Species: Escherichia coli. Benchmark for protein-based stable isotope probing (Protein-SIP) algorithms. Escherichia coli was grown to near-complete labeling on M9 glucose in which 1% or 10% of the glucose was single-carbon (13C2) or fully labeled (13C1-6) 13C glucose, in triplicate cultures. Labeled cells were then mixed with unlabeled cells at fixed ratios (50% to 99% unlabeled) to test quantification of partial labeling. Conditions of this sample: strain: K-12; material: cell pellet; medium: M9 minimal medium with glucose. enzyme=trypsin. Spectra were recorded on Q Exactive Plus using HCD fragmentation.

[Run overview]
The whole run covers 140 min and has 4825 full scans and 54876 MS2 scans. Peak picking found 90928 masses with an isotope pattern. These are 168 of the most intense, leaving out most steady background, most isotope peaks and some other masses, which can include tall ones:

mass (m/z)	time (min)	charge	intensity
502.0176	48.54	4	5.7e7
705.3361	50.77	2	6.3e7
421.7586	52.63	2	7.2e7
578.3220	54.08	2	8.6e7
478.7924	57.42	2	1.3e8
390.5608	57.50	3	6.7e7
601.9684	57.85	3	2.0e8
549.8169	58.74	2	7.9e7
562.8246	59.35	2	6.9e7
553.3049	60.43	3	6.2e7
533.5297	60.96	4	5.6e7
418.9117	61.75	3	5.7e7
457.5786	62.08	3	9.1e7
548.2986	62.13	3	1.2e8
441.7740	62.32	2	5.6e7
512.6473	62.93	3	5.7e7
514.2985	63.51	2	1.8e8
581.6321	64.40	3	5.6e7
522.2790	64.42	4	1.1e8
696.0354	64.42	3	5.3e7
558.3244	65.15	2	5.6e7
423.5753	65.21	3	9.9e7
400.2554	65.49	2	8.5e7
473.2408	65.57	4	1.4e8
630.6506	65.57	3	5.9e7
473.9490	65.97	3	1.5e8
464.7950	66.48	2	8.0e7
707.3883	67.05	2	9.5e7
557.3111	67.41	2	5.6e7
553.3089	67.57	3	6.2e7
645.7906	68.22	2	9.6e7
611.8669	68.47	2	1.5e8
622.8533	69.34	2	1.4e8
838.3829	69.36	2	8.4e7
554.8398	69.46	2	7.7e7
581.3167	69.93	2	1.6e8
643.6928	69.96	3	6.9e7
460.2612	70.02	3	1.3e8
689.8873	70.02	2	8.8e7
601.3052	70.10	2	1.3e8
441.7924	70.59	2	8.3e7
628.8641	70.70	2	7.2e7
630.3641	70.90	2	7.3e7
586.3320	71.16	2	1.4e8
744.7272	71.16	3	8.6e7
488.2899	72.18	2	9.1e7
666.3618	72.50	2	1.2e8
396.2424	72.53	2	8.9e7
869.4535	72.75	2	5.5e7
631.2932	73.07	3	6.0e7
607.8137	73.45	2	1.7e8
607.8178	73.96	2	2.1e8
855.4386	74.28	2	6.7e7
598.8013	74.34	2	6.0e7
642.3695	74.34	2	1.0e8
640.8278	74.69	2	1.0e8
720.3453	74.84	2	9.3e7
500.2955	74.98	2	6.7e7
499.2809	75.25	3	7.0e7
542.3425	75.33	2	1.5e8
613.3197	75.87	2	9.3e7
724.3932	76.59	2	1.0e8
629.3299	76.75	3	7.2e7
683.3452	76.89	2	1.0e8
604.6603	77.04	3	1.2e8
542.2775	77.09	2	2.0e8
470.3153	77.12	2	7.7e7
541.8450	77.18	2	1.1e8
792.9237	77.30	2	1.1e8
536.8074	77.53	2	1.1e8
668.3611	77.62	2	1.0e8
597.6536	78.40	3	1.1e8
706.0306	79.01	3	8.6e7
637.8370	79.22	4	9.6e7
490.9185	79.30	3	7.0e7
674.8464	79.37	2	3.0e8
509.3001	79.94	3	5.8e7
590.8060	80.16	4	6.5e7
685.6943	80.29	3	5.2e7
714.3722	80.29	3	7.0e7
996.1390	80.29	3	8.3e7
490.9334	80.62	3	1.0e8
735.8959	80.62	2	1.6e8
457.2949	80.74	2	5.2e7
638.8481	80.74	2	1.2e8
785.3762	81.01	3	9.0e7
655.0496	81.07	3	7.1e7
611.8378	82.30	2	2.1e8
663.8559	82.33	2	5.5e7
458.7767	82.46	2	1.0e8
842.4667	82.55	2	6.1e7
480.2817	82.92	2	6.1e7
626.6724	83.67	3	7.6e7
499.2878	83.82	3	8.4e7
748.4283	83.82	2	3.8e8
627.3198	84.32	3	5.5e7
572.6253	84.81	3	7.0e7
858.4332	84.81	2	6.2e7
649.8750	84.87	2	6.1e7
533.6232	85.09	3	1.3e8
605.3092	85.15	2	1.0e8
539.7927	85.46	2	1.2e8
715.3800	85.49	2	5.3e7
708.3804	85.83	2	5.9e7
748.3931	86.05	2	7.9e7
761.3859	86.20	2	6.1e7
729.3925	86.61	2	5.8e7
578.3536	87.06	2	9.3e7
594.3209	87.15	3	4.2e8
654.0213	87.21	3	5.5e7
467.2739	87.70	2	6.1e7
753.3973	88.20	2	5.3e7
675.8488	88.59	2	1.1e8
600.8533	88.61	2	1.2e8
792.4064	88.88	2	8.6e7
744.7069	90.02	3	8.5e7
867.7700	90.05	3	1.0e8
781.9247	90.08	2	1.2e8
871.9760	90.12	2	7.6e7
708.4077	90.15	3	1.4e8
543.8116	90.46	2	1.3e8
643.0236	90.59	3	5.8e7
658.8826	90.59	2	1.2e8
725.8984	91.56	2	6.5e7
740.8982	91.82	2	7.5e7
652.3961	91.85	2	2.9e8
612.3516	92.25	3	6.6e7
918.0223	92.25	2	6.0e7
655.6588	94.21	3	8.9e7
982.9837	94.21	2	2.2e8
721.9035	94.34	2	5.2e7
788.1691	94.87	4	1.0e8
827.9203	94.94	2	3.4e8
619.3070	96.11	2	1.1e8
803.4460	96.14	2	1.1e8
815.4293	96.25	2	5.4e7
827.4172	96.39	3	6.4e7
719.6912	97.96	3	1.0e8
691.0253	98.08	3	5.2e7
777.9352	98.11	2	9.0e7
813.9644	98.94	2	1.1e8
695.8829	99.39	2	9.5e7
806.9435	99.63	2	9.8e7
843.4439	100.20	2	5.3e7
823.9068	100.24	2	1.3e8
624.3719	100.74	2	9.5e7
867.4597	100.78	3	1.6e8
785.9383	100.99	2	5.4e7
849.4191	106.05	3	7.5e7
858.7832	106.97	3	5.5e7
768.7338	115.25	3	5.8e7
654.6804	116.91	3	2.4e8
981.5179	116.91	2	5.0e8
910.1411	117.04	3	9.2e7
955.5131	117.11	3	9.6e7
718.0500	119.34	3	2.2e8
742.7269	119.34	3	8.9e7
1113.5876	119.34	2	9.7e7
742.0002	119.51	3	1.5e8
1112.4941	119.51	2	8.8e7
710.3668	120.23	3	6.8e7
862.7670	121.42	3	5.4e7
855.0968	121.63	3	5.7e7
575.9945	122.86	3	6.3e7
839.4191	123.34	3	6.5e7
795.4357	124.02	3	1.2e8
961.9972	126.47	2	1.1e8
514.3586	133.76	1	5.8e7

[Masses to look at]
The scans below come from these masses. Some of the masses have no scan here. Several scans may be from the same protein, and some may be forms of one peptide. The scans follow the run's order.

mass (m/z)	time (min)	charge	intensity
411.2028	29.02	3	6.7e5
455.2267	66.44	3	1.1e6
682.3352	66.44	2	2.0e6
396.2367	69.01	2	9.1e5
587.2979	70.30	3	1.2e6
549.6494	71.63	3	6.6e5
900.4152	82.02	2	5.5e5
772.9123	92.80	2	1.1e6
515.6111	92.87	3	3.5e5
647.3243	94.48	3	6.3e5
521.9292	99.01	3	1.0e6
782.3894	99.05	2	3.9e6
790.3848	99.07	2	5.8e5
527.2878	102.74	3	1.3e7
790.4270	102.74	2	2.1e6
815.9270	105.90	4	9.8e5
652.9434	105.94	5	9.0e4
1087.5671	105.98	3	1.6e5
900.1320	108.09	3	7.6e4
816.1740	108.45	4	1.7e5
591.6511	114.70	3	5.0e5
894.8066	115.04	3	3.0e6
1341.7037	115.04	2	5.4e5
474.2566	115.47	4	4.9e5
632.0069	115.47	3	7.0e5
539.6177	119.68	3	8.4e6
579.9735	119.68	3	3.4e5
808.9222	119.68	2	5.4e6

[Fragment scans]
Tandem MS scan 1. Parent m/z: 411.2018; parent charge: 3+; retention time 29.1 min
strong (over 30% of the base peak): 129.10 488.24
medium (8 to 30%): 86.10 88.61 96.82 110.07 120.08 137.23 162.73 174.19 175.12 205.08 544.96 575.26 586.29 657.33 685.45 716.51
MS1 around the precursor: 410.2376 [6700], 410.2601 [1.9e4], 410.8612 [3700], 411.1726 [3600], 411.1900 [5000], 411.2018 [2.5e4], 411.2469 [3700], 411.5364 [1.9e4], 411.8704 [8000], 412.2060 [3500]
Assignments: 488.24 [y4]; 575.26 [y5]; 586.29 [b5]; 657.33 [b6]
Sequence: SRVENASPKDE, probability 90%
Source protein: Integration host factor subunit alpha (ihfA, P0A6X9)

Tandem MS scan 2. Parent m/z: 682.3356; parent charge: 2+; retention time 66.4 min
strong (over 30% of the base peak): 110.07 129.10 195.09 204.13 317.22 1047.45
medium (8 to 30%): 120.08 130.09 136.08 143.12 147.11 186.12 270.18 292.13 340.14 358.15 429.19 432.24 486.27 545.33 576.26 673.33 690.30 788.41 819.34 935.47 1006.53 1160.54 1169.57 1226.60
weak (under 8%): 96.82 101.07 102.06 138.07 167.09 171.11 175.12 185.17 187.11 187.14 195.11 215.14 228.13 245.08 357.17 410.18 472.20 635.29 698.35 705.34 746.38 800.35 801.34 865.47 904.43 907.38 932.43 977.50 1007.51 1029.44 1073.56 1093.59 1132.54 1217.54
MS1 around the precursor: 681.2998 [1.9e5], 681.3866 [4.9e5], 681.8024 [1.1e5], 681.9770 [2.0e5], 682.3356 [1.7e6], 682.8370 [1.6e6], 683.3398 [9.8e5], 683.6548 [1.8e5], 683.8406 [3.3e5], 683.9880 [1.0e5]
Assignments: 147.11 [y1]; 204.13 [y2]; 317.22 [y3]; 432.24 [y4]; 545.33 [y5]; 788.41 [y7]; 935.47 [y8]; 1006.53 [y9]; 1169.57 [y10]; 1226.60 [y11]; 195.09 [b2]; 358.15 [b3]; 429.19 [b4]; 576.26 [b5]; 690.30 [b6]; 819.34 [b7]; 410.18 [b7(2+)]; 932.43 [b8]; 1047.45 [b9]; 1160.54 [b10]; 1217.54 [b11]; 129.10 [y1-18]; 130.09 [y1-17]; 186.12 [y2-18]; 187.11 [y2-17]; 340.14 [b3-18]; 801.34 [b7-18]; 1029.44 [b9-18]; 167.09 [a2]; 904.43 [a8]; 1132.54 [a10]; 673.33 [prec-18(2+)]; 143.12 [internal-LG-28]; 171.11 [internal-LG]; 292.13 [internal-GYA]; 472.20 [internal-NELD]; 102.06 [immonium E]; 110.07 [immonium H]; 120.08 [immonium F]; 136.08 [immonium Y]
Sequence: HGYAFNELDLGK, probability 99%
Source protein: Macrodomain Ori protein (maoP, P0ADN4)

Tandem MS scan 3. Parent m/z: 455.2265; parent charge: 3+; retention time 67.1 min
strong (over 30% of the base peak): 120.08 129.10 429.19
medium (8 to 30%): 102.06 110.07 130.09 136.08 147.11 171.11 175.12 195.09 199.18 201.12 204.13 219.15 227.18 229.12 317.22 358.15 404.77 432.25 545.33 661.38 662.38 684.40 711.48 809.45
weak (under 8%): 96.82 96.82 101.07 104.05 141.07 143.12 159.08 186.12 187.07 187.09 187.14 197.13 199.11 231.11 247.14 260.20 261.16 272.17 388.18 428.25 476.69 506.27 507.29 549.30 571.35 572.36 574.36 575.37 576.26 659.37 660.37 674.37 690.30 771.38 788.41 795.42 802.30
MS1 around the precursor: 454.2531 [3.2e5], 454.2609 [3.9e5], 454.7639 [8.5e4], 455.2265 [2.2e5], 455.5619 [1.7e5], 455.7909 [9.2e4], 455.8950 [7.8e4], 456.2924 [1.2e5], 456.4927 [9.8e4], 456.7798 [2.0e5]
The same neutral mass as scan 2, at another charge. Recurring here: scan 2's b5, b6, y1, y2, y3, y4, y5 and y7.
Assignments: 147.11 [y1]; 204.13 [y2]; 317.22 [y3]; 432.25 [y4]; 545.33 [y5]; 674.37 [y6]; 788.41 [y7]; 195.09 [b2]; 358.15 [b3]; 429.19 [b4]; 576.26 [b5]; 690.30 [b6]; 129.10 [y1-18]; 130.09 [y1-17]; 186.12 [y2-18]; 771.38 [y7-17]; 143.12 [internal-LG-28]; 171.11 [internal-LG]; 201.12 [internal-LD-28]; 229.12 [internal-LD]; 102.06 [immonium E]; 110.07 [immonium H]; 120.08 [immonium F]; 136.08 [immonium Y]
Sequence: HGYAFNELDLGK, probability 99%
Source protein: Macrodomain Ori protein (maoP, P0ADN4)

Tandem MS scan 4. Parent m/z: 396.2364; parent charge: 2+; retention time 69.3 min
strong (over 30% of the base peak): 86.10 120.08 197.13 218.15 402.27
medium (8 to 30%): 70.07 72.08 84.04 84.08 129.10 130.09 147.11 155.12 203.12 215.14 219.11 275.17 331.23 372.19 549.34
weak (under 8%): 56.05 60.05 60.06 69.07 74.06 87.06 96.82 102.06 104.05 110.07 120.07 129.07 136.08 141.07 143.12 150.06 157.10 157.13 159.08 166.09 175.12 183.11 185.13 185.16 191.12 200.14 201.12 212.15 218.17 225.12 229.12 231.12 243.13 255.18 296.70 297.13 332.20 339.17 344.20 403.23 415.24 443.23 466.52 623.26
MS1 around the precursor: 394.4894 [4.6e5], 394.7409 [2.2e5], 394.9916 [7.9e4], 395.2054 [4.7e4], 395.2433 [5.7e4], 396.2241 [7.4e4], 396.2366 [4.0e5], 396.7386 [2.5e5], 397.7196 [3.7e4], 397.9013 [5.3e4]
Assignments: 147.11 [y1]; 218.15 [y2]; 331.23 [y3]; 402.27 [y4]; 549.34 [y5]; 275.17 [y5(2+)]; 243.13 [b2]; 129.10 [y1-18]; 130.09 [y1-17]; 200.14 [y2-18]; 201.12 [y2-17]; 225.12 [b2-18]; 372.19 [b3-18]; 443.23 [b4-18]; 102.06 [a1]; 215.14 [a2]; 157.13 [internal-AL-28]; 185.13 [internal-AL]; 191.12 [internal-FA-28]; 219.11 [internal-FA]; 332.20 [internal-LFA]; 84.04 [immonium E-18]; 84.08 [immonium K-17]; 86.10 [immonium L/I]; 120.08 [immonium F]
Sequence: ELFALAK, probability 98%
Source protein: Uncharacterized oxidoreductase YhhX (yhhX, P46853)

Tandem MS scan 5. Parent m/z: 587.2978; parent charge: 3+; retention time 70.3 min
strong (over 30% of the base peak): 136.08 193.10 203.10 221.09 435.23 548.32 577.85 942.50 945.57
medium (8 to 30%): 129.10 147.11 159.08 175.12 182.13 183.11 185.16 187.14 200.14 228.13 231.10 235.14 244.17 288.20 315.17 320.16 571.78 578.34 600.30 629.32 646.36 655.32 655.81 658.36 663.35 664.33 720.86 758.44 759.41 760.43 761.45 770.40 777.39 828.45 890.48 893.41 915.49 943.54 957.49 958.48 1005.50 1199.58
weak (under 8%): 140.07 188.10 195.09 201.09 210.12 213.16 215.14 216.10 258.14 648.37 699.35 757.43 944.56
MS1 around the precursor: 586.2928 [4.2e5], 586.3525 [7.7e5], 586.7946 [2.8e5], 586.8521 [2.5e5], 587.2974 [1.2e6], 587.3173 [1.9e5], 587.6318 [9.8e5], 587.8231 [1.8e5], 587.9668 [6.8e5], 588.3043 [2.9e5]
Assignments: 175.12 [y1]; 435.23 [y3]; 548.32 [y4]; 663.35 [y5]; 777.39 [y6]; 890.48 [y7]; 1005.50 [y8]; 571.78 [y9(2+)]; 1199.58 [y10]; 600.30 [y10(2+)]; 664.33 [y11(2+)]; 720.86 [y12(2+)]; 770.40 [y13(2+)]; 221.09 [b2]; 320.16 [b3]; 655.32 [y11-18(2+)]; 655.81 [y11-17(2+)]; 193.10 [a2]; 185.16 [internal-VL-28]; 195.09 [internal-GH]; 200.14 [internal-IN-28]; 213.16 [internal-VL]; 228.13 [internal-IN]; 136.08 [immonium Y]
Sequence: GYVLQGHDINDLPYR, probability 99%
Source protein: Lysine-specific permease LysP (lysP, P25737)

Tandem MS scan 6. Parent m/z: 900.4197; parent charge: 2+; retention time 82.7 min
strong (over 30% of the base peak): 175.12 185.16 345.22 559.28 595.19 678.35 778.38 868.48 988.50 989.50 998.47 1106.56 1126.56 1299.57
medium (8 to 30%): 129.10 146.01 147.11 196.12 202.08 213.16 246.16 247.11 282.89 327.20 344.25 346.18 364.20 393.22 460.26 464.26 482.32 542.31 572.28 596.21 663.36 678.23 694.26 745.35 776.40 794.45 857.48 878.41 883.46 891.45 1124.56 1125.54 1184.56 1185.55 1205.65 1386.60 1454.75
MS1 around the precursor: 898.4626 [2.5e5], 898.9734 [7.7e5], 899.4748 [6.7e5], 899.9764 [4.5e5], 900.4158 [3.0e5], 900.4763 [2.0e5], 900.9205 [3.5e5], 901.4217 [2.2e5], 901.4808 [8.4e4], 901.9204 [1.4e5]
Assignments: 175.12 [y1]; 246.16 [y2]; 393.22 [y3]; 464.26 [y4]; 663.36 [y6]; 778.38 [y7]; 998.47 [y9]; 1184.56 [y10]; 1299.57 [y11]; 1386.60 [y12]; 213.16 [b2]; 327.20 [b3]; 185.16 [a2]
Sequence: LVNSSDWGYDAQAFAR, probability 99%
Source protein: Putative NAD(P)-binding protein YbjT (ybjT, P75822)

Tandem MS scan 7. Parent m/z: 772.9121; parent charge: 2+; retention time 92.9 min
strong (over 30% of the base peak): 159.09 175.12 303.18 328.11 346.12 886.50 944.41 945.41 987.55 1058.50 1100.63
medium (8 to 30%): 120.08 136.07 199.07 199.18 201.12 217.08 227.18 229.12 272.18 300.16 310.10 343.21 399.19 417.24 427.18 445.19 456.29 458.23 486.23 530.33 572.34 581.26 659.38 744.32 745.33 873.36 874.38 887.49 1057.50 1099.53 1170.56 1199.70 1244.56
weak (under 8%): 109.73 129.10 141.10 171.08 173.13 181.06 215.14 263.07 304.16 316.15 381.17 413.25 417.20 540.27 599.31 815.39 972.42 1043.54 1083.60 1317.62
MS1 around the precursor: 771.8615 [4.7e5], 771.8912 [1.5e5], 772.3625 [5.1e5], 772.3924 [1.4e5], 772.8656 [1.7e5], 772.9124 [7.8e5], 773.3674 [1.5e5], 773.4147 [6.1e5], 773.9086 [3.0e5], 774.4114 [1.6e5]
Assignments: 175.12 [y1]; 304.16 [y2]; 417.24 [y3]; 530.33 [y4]; 659.38 [y5]; 886.50 [y7]; 987.55 [y8]; 1100.63 [y9]; 1199.70 [y10]; 217.08 [b2]; 346.12 [b3]; 445.19 [b4]; 1083.60 [y9-17]; 199.07 [b2-18]; 328.11 [b3-18]; 427.18 [b4-18]; 540.27 [b5-18]; 417.20 [a4]; 199.18 [internal-IL-28]; 201.12 [internal-EV-28]; 215.14 [internal-LT]; 227.18 [internal-IL]; 229.12 [internal-EV]; 316.15 [internal-SEV]
Sequence: ESEVLTNLEILER, probability 99%
Source protein: Uncharacterized oxidoreductase YhhX (yhhX, P46853)
Looks chimeric with: ADLWLAEYYDQR, 2+, precursor 771.86. Ions: 300.16 [b3]; 303.18 [y2]; 486.23 [b4]; 944.41 [y7]; 1057.50 [y8]

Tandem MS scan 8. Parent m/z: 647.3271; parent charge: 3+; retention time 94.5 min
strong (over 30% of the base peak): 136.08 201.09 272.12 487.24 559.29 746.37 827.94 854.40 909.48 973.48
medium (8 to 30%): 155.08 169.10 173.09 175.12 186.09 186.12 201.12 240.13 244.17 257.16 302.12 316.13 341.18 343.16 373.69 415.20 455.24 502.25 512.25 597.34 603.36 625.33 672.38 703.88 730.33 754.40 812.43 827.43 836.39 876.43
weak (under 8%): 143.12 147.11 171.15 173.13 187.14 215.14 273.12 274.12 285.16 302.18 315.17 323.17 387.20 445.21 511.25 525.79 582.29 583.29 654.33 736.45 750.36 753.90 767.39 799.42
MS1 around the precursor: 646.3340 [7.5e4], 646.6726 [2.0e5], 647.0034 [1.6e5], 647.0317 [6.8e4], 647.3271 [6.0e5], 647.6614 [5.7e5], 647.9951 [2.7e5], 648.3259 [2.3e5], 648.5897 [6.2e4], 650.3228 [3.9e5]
Assignments: no assignments
Sequence: none found

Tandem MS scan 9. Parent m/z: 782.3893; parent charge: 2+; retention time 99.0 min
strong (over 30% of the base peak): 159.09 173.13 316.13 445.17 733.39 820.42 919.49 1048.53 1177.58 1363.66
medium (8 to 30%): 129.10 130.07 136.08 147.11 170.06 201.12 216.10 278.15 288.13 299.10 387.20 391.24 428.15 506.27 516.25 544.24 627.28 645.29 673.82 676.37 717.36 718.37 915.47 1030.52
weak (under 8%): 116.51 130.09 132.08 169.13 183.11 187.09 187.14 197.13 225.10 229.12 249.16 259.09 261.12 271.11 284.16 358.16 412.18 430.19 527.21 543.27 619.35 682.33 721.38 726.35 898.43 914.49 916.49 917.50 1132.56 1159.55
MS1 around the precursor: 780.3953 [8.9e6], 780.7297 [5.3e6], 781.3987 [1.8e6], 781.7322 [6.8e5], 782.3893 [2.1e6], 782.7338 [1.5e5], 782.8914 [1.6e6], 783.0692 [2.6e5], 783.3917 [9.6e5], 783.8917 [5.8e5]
Assignments: 147.11 [y1]; 278.15 [y2]; 391.24 [y3]; 506.27 [y4]; 619.35 [y5]; 676.37 [y6]; 733.39 [y7]; 820.42 [y8]; 919.49 [y9]; 1048.53 [y10]; 1177.58 [y11]; 1363.66 [y12]; 682.33 [y12(2+)]; 201.12 [b2]; 387.20 [b3]; 516.25 [b4]; 645.29 [b5]; 129.10 [y1-18]; 130.09 [y1-17]; 261.12 [y2-17]; 1030.52 [y10-18]; 673.82 [y12-17(2+)]; 183.11 [b2-18]; 627.28 [b5-18]; 726.35 [b6-18]; 173.13 [a2]; 229.12 [internal-EV]; 259.09 [internal-EE]; 288.13 [internal-WE-28]; 316.13 [internal-WE]; 358.16 [internal-EEV]; 445.17 [internal-WEE]; 544.24 [internal-VWEE]; 159.09 [immonium W]
Sequence: TVWEEVSGGLDIMK, probability 99%
Source protein: Energy-dependent translational throttle protein EttA (ettA, P0A9W4)

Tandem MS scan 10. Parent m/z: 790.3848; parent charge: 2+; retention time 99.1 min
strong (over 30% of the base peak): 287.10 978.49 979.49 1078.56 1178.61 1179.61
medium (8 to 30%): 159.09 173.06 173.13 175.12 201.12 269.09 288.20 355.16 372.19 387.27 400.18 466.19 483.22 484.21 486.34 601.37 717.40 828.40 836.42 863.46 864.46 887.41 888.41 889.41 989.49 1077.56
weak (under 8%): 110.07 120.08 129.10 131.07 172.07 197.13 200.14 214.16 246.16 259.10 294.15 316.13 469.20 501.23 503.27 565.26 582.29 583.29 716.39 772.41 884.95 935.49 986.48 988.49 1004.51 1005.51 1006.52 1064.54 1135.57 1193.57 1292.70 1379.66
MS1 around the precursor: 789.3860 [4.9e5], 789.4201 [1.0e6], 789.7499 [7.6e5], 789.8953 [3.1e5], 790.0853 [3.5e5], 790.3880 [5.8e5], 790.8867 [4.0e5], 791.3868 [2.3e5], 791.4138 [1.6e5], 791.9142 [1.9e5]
Relative to scan 9, the neutral mass is about 15.99 Da heavier. Recurring here: scan 9's b2. Moved by the same mass: that scan's y2 to 294.15, y8 to 836.42, y9 to 935.49, y10 to 1064.54, y11 to 1193.57.
Assignments: 294.15 [y2]; 836.42 [y8]; 935.49 [y9]; 1064.54 [y10]; 1193.57 [y11]; 1379.66 [y12]; 201.12 [b2]; 888.41 [b8]; 129.10 [y1-18]; 173.13 [a2]; 159.09 [immonium W]
Sequence: TVWEEVSGGLDIM[+15.9949]K, probability 90%
Source protein: Energy-dependent translational throttle protein EttA (ettA, P0A9W4)
Looks chimeric with: DGNITVDFDDVVIR, 2+, precursor 789.39. Ions: 173.06 [b2]; 175.12 [y1]; 287.10 [b3]; 288.20 [y2]; 387.27 [y3]; 400.18 [b4]; 486.34 [y4]; 501.23 [b5]; 716.39 [y6]; 863.46 [y7]; 978.49 [y8]; 1077.56 [y9]; 1178.61 [y10]

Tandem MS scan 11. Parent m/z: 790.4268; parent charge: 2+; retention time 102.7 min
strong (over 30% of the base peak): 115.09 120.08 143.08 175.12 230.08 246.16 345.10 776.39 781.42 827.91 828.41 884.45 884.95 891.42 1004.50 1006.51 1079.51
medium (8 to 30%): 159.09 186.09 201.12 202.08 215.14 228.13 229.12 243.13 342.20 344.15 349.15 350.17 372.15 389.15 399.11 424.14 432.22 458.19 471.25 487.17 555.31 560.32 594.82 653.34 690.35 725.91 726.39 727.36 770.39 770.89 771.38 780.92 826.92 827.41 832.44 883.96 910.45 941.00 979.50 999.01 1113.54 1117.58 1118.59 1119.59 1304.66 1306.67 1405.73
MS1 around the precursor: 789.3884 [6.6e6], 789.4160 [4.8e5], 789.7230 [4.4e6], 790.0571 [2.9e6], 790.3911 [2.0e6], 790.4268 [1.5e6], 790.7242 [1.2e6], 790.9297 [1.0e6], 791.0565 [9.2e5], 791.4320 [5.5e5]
Assignments: 175.12 [y1]; 555.31 [y8(2+)]; 725.91 [y11(2+)]; 243.13 [b2]; 342.20 [b3]; 471.25 [b4]; 1405.73 [b11]; 832.44 [y6-17]; 979.50 [y7-17]; 215.14 [a2]; 781.42 [prec-18(2+)]; 120.08 [immonium F]
Sequence: ELVELFFEEIRR, probability 90%
Source protein: Integration host factor subunit alpha (ihfA, P0A6X9)

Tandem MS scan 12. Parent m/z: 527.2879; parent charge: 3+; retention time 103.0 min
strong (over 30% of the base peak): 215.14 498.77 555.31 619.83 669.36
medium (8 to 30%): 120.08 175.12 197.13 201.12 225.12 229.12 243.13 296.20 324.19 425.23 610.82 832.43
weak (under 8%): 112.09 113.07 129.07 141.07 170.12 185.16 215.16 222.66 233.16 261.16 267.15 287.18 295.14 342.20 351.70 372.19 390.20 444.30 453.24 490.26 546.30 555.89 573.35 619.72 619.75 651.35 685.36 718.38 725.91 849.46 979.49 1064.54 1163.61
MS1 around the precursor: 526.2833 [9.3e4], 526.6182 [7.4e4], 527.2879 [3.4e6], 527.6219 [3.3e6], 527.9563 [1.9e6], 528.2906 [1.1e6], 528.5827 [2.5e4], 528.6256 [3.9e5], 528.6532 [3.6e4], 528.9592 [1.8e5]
Same neutral mass as scan 11, in a different charge state and at about the same time. Shared peaks include that scan's b2, b3, y1, y8(2+) and y11(2+).
Assignments: 175.12 [y1]; 444.30 [y3]; 222.66 [y3(2+)]; 573.35 [y4]; 287.18 [y4(2+)]; 351.70 [y5(2+)]; 849.46 [y6]; 425.23 [y6(2+)]; 498.77 [y7(2+)]; 555.31 [y8(2+)]; 619.83 [y9(2+)]; 669.36 [y10(2+)]; 725.91 [y11(2+)]; 243.13 [b2]; 342.20 [b3]; 685.36 [y5-17]; 832.43 [y6-17]; 979.49 [y7-17]; 490.26 [y7-17(2+)]; 546.30 [y8-18(2+)]; 610.82 [y9-18(2+)]; 225.12 [b2-18]; 324.19 [b3-18]; 453.24 [b4-18]; 215.14 [a2]; 201.12 [internal-VE-28]; 229.12 [internal-VE]; 233.16 [internal-LF-28]; 261.16 [internal-LF]; 267.15 [internal-FF-28]; 295.14 [internal-FF]; 372.19 [internal-ELF-18]; 390.20 [internal-ELF]; 112.09 [immonium R-17]; 120.08 [immonium F]
Sequence: ELVELFFEEIRR, probability 99%
Source protein: Integration host factor subunit alpha (ihfA, P0A6X9)

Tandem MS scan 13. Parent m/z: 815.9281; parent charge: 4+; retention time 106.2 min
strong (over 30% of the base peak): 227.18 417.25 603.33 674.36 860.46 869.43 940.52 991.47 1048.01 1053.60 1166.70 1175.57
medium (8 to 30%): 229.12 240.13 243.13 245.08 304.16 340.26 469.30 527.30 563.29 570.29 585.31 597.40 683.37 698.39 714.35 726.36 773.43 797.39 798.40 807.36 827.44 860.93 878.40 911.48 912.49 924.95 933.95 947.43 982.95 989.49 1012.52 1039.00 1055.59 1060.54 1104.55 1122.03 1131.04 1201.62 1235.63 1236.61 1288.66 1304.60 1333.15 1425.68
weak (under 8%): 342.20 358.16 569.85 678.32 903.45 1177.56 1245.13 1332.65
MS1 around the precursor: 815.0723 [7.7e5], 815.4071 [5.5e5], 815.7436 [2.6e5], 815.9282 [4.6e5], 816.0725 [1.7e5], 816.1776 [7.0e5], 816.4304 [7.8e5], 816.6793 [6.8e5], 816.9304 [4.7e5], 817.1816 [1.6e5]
Assignments: 304.16 [y2]; 417.25 [y3]; 603.33 [y4]; 674.36 [y5]; 773.43 [y6]; 860.46 [y7]; 1060.54 [y9]; 1175.57 [y10]; 1288.66 [y11]; 869.43 [y15(2+)]; 933.95 [y16(2+)]; 991.47 [y17(2+)]; 1048.01 [y18(2+)]; 1104.55 [y19(2+)]; 1332.65 [y23(2+)]; 227.18 [b2]; 340.26 [b3]; 469.30 [b4]; 597.40 [b5]; 940.52 [b8]; 1053.60 [b9]; 527.30 [b9(2+)]; 1166.70 [b10]; 585.31 [y4-18]; 860.93 [y15-17(2+)]; 924.95 [y16-18(2+)]; 982.95 [y17-17(2+)]; 1039.00 [y18-18(2+)]; 1235.63 [b22-18(2+)]; 229.12 [internal-LD]; 243.13 [internal-LE]; 245.08 [internal-DE]; 342.20 [internal-LLD]; 358.16 [internal-LDE]; 563.29 [internal-PTNHL]; 570.29 [internal-PDMLL]; 678.32 [internal-PTNHLD]; 1333.15 [y23(2+) 13C]
Sequence: LLLEKPDMLLLDEPTNHLDAESVAWLER, probability 99%
Source protein: Energy-dependent translational throttle protein EttA (ettA, P0A9W4)

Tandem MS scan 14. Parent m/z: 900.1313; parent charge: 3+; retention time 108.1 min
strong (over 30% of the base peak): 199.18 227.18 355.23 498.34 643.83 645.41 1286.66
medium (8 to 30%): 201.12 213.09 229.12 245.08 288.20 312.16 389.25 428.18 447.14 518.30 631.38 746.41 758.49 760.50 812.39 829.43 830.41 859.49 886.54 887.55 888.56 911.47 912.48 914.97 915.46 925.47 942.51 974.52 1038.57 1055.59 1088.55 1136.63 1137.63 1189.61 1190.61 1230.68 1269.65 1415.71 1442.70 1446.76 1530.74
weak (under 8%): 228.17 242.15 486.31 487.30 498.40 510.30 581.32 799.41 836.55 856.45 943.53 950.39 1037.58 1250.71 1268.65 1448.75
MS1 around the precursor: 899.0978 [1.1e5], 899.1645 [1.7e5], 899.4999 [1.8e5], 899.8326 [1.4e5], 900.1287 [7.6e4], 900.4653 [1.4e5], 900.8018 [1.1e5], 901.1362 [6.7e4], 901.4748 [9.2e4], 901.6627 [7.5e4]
Assignments: 288.20 [y2]; 389.25 [y3]; 518.30 [y4]; 631.38 [y5]; 746.41 [y6]; 859.49 [y7]; 974.52 [y8]; 1088.55 [y9]; 1189.61 [y10]; 1286.66 [y11]; 643.83 [y11(2+)]; 1415.71 [y12]; 1530.74 [y13]; 227.18 [b2]; 355.23 [b3]; 829.43 [b8]; 942.51 [b9]; 1055.59 [b10]; 1268.65 [y11-18]; 1269.65 [y11-17]; 812.39 [b8-17]; 925.47 [b9-17]; 1037.58 [b10-18]; 1038.57 [b10-17]; 199.18 [a2]; 201.12 [internal-LD-28]; 229.12 [internal-LD]; 242.15 [internal-LQ]; 245.08 [internal-DE]; 428.18 [internal-PTND]; 1190.61 [y10 13C]
Sequence: LLQVGGNM[+15.9949]LLLDEPTNDLDIETLR, probability 90%
Source protein: Energy-dependent translational throttle protein EttA (ettA, P0A9W4)

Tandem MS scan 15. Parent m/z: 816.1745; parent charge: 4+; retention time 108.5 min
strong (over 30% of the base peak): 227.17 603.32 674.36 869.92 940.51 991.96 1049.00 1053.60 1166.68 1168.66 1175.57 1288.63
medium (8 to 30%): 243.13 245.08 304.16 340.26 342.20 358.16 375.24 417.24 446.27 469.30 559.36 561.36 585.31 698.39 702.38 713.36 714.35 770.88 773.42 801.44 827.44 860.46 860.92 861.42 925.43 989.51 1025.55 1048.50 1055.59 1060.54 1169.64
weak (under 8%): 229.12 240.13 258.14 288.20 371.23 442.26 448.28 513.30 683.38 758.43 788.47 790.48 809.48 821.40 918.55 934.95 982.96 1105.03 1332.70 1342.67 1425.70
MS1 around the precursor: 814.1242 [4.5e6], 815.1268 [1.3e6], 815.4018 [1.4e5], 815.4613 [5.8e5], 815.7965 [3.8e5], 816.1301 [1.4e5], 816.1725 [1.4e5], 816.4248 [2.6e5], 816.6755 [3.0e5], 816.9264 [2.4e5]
Relative to scan 13, this peptide measures about 0.99 Da heavier. The peaks in common include scan 13's y2, y3, y4, y5, y6, y7, y9 and y10. Moved by the same mass, divided by the ion's charge: scan 13's y15(2+) to 869.92, y17(2+) to 991.96, y18(2+) to 1048.50, y19(2+) to 1105.03.
Assignments: 304.16 [y2]; 417.24 [y3]; 603.32 [y4]; 674.36 [y5]; 773.42 [y6]; 860.46 [y7]; 989.51 [y8]; 1060.54 [y9]; 1175.57 [y10]; 1425.70 [y12]; 713.36 [y12(2+)]; 770.88 [y13(2+)]; 821.40 [y14(2+)]; 869.92 [y15(2+)]; 991.96 [y17(2+)]; 1048.50 [y18(2+)]; 1105.03 [y19(2+)]; 227.17 [b2]; 340.26 [b3]; 469.30 [b4]; 809.48 [b7]; 940.51 [b8]; 1053.60 [b9]; 1166.68 [b10]; 585.31 [y4-18]; 860.92 [y15-18(2+)]; 925.43 [y16-18(2+)]; 982.96 [y17-18(2+)]; 229.12 [internal-LD]; 240.13 [internal-EK-18]; 243.13 [internal-LE]; 245.08 [internal-DE]; 258.14 [internal-EK]; 342.20 [internal-LLD]; 358.16 [internal-LDE]; 371.23 [internal-LEK]; 683.38 [internal-PDMLLL]; 861.42 [y15-18(2+) 13C]; 1049.00 [y18(2+) 13C]
Sequence: LLLEKPDMLLLDEPTN[+0.9840]HLDAESVAWLER, probability 98%
Source protein: Energy-dependent translational throttle protein EttA (ettA, P0A9W4)

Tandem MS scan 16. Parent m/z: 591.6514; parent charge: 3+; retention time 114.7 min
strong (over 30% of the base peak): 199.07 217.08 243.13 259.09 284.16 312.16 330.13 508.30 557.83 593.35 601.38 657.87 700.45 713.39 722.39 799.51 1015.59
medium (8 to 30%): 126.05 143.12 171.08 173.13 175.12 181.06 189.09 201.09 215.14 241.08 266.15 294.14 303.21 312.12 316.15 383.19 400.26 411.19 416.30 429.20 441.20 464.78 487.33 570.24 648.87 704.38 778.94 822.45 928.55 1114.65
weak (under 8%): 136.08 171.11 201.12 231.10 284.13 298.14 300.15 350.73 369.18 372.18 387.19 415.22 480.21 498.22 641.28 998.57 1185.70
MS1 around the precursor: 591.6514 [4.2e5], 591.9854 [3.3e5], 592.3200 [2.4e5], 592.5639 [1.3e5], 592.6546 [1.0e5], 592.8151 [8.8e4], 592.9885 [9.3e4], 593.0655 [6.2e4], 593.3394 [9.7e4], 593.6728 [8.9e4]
Assignments: 175.12 [y1]; 303.21 [y2]; 416.30 [y3]; 487.33 [y4]; 601.38 [y5]; 700.45 [y6]; 350.73 [y6(2+)]; 799.51 [y7]; 400.26 [y7(2+)]; 928.55 [y8]; 464.78 [y8(2+)]; 1015.59 [y9]; 508.30 [y9(2+)]; 1114.65 [y10]; 557.83 [y10(2+)]; 1185.70 [y11]; 593.35 [y11(2+)]; 657.87 [y12(2+)]; 722.39 [y13(2+)]; 778.94 [y14(2+)]; 822.45 [y15(2+)]; 217.08 [b2]; 648.87 [y12-18(2+)]; 713.39 [y13-18(2+)]; 199.07 [b2-18]; 312.16 [b3-18]; 441.20 [b4-18]; 570.24 [b5-18]; 641.28 [b6-18]; 189.09 [a2]; 143.12 [internal-AV-28]; 171.11 [internal-AV]; 173.13 [internal-SI-28]; 201.09 [internal-EA]; 201.12 [internal-SI]; 215.14 [internal-IE-28]; 231.10 [internal-EE-28]; 241.08 [internal-EE-18]; 243.13 [internal-IE]; 259.09 [internal-EE]; 298.14 [internal-VSE-18]; 300.15 [internal-EAV]; 312.12 [internal-EEA-18]; 316.15 [internal-VSE]; 330.13 [internal-EEA]; 372.18 [internal-IEE]; 387.19 [internal-EAVS]; 415.22 [internal-VSEV]; 429.20 [internal-EEAV]
Sequence: ESIEEAVSEVVNALKR, probability 99%
Source protein: Energy-dependent translational throttle protein EttA (ettA, P0A9W4)

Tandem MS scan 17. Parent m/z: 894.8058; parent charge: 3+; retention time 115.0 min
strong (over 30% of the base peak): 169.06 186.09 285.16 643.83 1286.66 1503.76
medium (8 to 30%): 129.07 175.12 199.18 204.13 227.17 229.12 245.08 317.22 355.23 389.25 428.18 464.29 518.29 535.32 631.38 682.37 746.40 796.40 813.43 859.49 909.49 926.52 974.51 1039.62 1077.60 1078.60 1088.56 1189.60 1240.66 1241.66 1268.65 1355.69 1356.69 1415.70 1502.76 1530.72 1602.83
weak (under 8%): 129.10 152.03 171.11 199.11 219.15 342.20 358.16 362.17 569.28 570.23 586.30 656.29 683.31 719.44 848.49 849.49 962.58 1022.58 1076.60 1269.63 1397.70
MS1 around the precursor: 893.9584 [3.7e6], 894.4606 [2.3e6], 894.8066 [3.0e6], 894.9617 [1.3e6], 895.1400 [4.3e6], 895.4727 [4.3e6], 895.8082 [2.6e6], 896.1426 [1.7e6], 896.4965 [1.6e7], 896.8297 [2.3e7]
Relative to scan 14, this peptide measures about 15.98 Da lighter. Recurring here: scan 14's y7, y8, y9, y10, y11, y11(2+), y12 and y13. Moved by the same mass: that scan's b9 to 926.52.
Assignments: 175.12 [y1]; 389.25 [y3]; 518.29 [y4]; 631.38 [y5]; 746.40 [y6]; 859.49 [y7]; 974.51 [y8]; 1088.56 [y9]; 1189.60 [y10]; 1286.66 [y11]; 643.83 [y11(2+)]; 1415.70 [y12]; 1530.72 [y13]; 227.17 [b2]; 355.23 [b3]; 813.43 [b8]; 926.52 [b9]; 586.30 [y10-18(2+)]; 1268.65 [y11-18]; 1269.63 [y11-17]; 1397.70 [y12-18]; 796.40 [b8-17]; 909.49 [b9-17]; 199.18 [a2]; 171.11 [internal-PT-28]; 199.11 [internal-PT]; 229.12 [internal-LD]; 245.08 [internal-DE]; 342.20 [internal-LLD]; 358.16 [internal-LDE]; 428.18 [internal-PTND]; 656.29 [internal-PTNDLD]
Sequence: LLQVGGNMLLLDEPTNDLDIETLR, probability 99%
Source protein: Energy-dependent translational throttle protein EttA (ettA, P0A9W4)
Looks chimeric with: GQVFDYDLEALAFIGK, 2+, precursor 893.46. Ions: 186.09 [b2]; 204.13 [y2]; 285.16 [b3]; 317.22 [y3]; 464.29 [y4]; 535.32 [y5]; 719.44 [y7]; 848.49 [y8]; 1076.60 [y10]

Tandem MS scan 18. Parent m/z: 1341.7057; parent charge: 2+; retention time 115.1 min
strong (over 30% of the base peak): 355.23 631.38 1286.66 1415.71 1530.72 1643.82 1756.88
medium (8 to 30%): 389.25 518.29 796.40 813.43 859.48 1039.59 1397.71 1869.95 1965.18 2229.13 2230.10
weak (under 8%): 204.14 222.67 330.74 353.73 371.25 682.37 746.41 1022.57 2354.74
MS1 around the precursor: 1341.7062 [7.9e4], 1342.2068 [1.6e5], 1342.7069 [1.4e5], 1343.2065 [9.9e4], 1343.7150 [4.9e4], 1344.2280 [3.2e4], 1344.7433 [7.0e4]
Same neutral mass as scan 17, at another charge and at about the same time. Shared peaks include that scan's y3, y4, y5, y6, y7, y11, y12 and y13.
Assignments: 389.25 [y3]; 518.29 [y4]; 631.38 [y5]; 746.41 [y6]; 859.48 [y7]; 1286.66 [y11]; 1415.71 [y12]; 1530.72 [y13]; 1643.82 [y14]; 1756.88 [y15]; 1869.95 [y16]; 2229.13 [y20]; 355.23 [b3]; 813.43 [b8]; 1039.59 [b10]; 371.25 [y3-18]; 1397.71 [y12-18]; 796.40 [b8-17]; 1022.57 [b10-17]
Sequence: LLQVGGNMLLLDEPTNDLDIETLR, probability 99%
Source protein: Energy-dependent translational throttle protein EttA (ettA, P0A9W4)

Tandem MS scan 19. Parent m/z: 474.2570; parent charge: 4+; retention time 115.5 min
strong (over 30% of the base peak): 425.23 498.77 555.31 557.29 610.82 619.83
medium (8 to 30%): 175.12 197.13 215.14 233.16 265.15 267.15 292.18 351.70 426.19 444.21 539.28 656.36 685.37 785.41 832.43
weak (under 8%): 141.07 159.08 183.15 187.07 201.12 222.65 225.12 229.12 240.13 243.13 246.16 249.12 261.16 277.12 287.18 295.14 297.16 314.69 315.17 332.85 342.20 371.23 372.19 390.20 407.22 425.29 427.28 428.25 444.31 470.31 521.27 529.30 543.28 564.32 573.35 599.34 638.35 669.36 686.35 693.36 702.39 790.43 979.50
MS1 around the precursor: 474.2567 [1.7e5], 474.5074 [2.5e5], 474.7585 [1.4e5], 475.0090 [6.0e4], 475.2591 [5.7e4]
Against scan 12, this peptide measures about 314.16 Da heavier. Shared peaks include scan 12's y4, y4(2+), y5(2+), y6(2+), y7(2+), y8(2+), y9(2+) and y10(2+). Shifted by that mass: scan 12's b2 to 557.29 (b5 here), b3 to 656.36 (b6 here).
Assignments: 175.12 [y1]; 444.31 [y3]; 222.65 [y3(2+)]; 573.35 [y4]; 287.18 [y4(2+)]; 702.39 [y5]; 351.70 [y5(2+)]; 425.23 [y6(2+)]; 498.77 [y7(2+)]; 332.85 [y7(3+)]; 555.31 [y8(2+)]; 619.83 [y9(2+)]; 669.36 [y10(2+)]; 790.43 [y12(2+)]; 187.07 [b2]; 315.17 [b3]; 444.21 [b4]; 557.29 [b5]; 656.36 [b6]; 785.41 [b7]; 427.28 [y3-17]; 685.37 [y5-17]; 832.43 [y6-17]; 979.50 [y7-17]; 610.82 [y9-18(2+)]; 297.16 [b3-18]; 539.28 [b5-18]; 638.35 [b6-18]; 159.08 [a2]; 529.30 [a5]; 201.12 [internal-VE-28]; 215.14 [internal-EL-28]; 225.12 [internal-EL-18]; 229.12 [internal-VE]; 233.16 [internal-LF-28]; 243.13 [internal-EL]; 249.12 [internal-FE-28]; 261.16 [internal-LF]; 267.15 [internal-FF-28]; 277.12 [internal-FE]; 295.14 [internal-FF]; 342.20 [internal-ELV]; 371.23 [internal-KEL]; 372.19 [internal-ELF-18]; 390.20 [internal-ELF]
Sequence: DAKELVELFFEEIRR, probability 99%
Source protein: Integration host factor subunit alpha (ihfA, P0A6X9)

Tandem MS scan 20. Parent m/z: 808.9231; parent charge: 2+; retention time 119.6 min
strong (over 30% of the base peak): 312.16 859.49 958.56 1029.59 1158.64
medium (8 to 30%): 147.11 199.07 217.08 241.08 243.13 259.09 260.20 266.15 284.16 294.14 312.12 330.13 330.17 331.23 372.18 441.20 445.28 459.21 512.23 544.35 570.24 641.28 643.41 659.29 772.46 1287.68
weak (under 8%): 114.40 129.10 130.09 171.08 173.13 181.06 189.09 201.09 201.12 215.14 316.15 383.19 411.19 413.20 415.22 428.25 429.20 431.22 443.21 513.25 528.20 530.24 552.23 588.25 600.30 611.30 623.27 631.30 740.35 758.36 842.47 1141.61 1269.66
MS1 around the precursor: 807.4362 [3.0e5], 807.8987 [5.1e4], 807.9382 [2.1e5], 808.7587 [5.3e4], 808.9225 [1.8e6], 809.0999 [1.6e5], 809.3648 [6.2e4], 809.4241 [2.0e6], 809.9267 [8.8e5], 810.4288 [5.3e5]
Against scan 16, the neutral mass is about 156.10 Da lighter. The peaks in common include scan 16's b2. Moved by the same mass: scan 16's y2 to 147.11 (y1 here), y3 to 260.20 (y2 here), y4 to 331.23 (y3 here), y5 to 445.28 (y4 here), y6 to 544.35 (y5 here).
Assignments: 147.11 [y1]; 260.20 [y2]; 331.23 [y3]; 445.28 [y4]; 544.35 [y5]; 643.41 [y6]; 772.46 [y7]; 859.49 [y8]; 958.56 [y9]; 1029.59 [y10]; 1158.64 [y11]; 1287.68 [y12]; 217.08 [b2]; 330.17 [b3]; 459.21 [b4]; 588.25 [b5]; 659.29 [b6]; 758.36 [b7]; 129.10 [y1-18]; 130.09 [y1-17]; 428.25 [y4-17]; 1141.61 [y11-17]; 1269.66 [y12-18]; 199.07 [b2-18]; 312.16 [b3-18]; 441.20 [b4-18]; 570.24 [b5-18]; 641.28 [b6-18]; 740.35 [b7-18]; 189.09 [a2]; 431.22 [a4]; 631.30 [a6]; 173.13 [internal-SI-28]; 201.09 [internal-EA]; 201.12 [internal-SI]; 215.14 [internal-IE-28]; 241.08 [internal-EE-18]; 243.13 [internal-IE]; 259.09 [internal-EE]; 312.12 [internal-EEA-18]; 316.15 [internal-VSE]; 330.13 [internal-EEA]; 372.18 [internal-IEE]; 415.22 [internal-VSEV]; 429.20 [internal-EEAV]; 443.21 [internal-IEEA]
Sequence: ESIEEAVSEVVNALK, probability 99%
Source protein: Energy-dependent translational throttle protein EttA (ettA, P0A9W4)

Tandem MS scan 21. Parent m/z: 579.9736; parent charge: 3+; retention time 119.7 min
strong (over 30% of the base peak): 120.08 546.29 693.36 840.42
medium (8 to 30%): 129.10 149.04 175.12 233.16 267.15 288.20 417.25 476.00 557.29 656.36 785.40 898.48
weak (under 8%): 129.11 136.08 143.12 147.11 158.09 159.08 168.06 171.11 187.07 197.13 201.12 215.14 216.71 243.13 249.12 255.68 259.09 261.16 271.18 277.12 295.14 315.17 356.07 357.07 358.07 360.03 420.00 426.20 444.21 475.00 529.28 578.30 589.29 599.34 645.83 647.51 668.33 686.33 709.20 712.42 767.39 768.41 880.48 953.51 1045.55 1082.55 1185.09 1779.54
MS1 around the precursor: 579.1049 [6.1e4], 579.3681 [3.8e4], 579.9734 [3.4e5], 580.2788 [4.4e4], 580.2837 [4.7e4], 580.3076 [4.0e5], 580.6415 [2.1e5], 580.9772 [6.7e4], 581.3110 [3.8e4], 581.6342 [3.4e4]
Relative to scan 19, the neutral mass is about 156.10 Da lighter. Recurring here: scan 19's b2, b3, b4, b5, b6, b7 and y1. Shifted by that mass: that scan's y3 to 288.20 (y2 here), y4 to 417.25 (y3 here), y5 to 546.29 (y4 here).
Assignments: 175.12 [y1]; 288.20 [y2]; 417.25 [y3]; 546.29 [y4]; 693.36 [y5]; 840.42 [y6]; 953.51 [y7]; 1082.55 [y8]; 187.07 [b2]; 315.17 [b3]; 444.21 [b4]; 557.29 [b5]; 656.36 [b6]; 785.40 [b7]; 898.48 [b8]; 1045.55 [b9]; 158.09 [y1-17]; 271.18 [y2-17]; 426.20 [b4-18]; 767.39 [b7-18]; 880.48 [b8-18]; 159.08 [a2]; 215.14 [internal-EL-28]; 233.16 [internal-LF-28]; 243.13 [internal-EL]; 249.12 [internal-FE-28]; 259.09 [internal-EE]; 261.16 [internal-LF]; 267.15 [internal-FF-28]; 277.12 [internal-FE]; 295.14 [internal-FF]; 120.08 [immonium F]
Sequence: DAKELVELFFEEIR, probability 99%
Source protein: Integration host factor subunit alpha (ihfA, P0A6X9)

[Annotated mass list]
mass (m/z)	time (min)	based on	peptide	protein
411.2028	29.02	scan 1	SRVENASPKDE	ihfA
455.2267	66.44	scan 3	HGYAFNELDLGK	maoP
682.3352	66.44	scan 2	HGYAFNELDLGK	maoP
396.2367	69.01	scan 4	ELFALAK	yhhX
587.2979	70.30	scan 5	GYVLQGHDINDLPYR	lysP
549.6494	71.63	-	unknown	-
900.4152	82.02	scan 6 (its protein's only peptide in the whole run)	LVNSSDWGYDAQAFAR	ybjT (rests on one peptide)
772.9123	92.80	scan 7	ESEVLTNLEILER	yhhX
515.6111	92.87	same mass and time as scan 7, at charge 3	ESEVLTNLEILER	yhhX
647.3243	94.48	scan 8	unknown	-
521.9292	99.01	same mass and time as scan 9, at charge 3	TVWEEVSGGLDIMK	ettA
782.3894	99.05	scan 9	TVWEEVSGGLDIMK	ettA
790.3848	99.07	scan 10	TVWEEVSGGLDIM[+15.9949]K	ettA
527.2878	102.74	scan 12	ELVELFFEEIRR	ihfA
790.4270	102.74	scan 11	ELVELFFEEIRR	ihfA
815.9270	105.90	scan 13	LLLEKPDMLLLDEPTNHLDAESVAWLER	ettA
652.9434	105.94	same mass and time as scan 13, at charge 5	LLLEKPDMLLLDEPTNHLDAESVAWLER	ettA
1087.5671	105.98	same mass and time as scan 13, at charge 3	LLLEKPDMLLLDEPTNHLDAESVAWLER	ettA
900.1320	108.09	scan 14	LLQVGGNM[+15.9949]LLLDEPTNDLDIETLR	ettA
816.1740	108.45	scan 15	LLLEKPDMLLLDEPTN[+0.9840]HLDAESVAWLER	ettA
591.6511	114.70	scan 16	ESIEEAVSEVVNALKR	ettA
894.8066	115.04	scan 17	LLQVGGNMLLLDEPTNDLDIETLR	ettA
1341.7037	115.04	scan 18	LLQVGGNMLLLDEPTNDLDIETLR	ettA
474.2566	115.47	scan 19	DAKELVELFFEEIRR	ihfA
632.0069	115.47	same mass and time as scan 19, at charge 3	DAKELVELFFEEIRR	ihfA
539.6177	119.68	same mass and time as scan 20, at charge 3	ESIEEAVSEVVNALK	ettA
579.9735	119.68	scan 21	DAKELVELFFEEIR	ihfA
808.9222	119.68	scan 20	ESIEEAVSEVVNALK	ettA

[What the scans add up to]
- Scans 1, 11, 12, 19 and 21: 4 peptides of Integration host factor subunit alpha (ihfA, P0A6X9). These scans cover residues 22-36 and 89-99 of its 99 residues.
- Scans 4 and 7: 2 peptides of Uncharacterized oxidoreductase YhhX (yhhX, P46853). These scans cover residues 107-113 and 319-331 of its 345 residues.
- Scans 9, 10, 13, 14, 15, 16, 17, 18 and 20: 5 peptides of Energy-dependent translational throttle protein EttA (ettA, P0A9W4). These scans cover residues 88-103, 176-203, 403-416 and 458-481 of its 555 residues.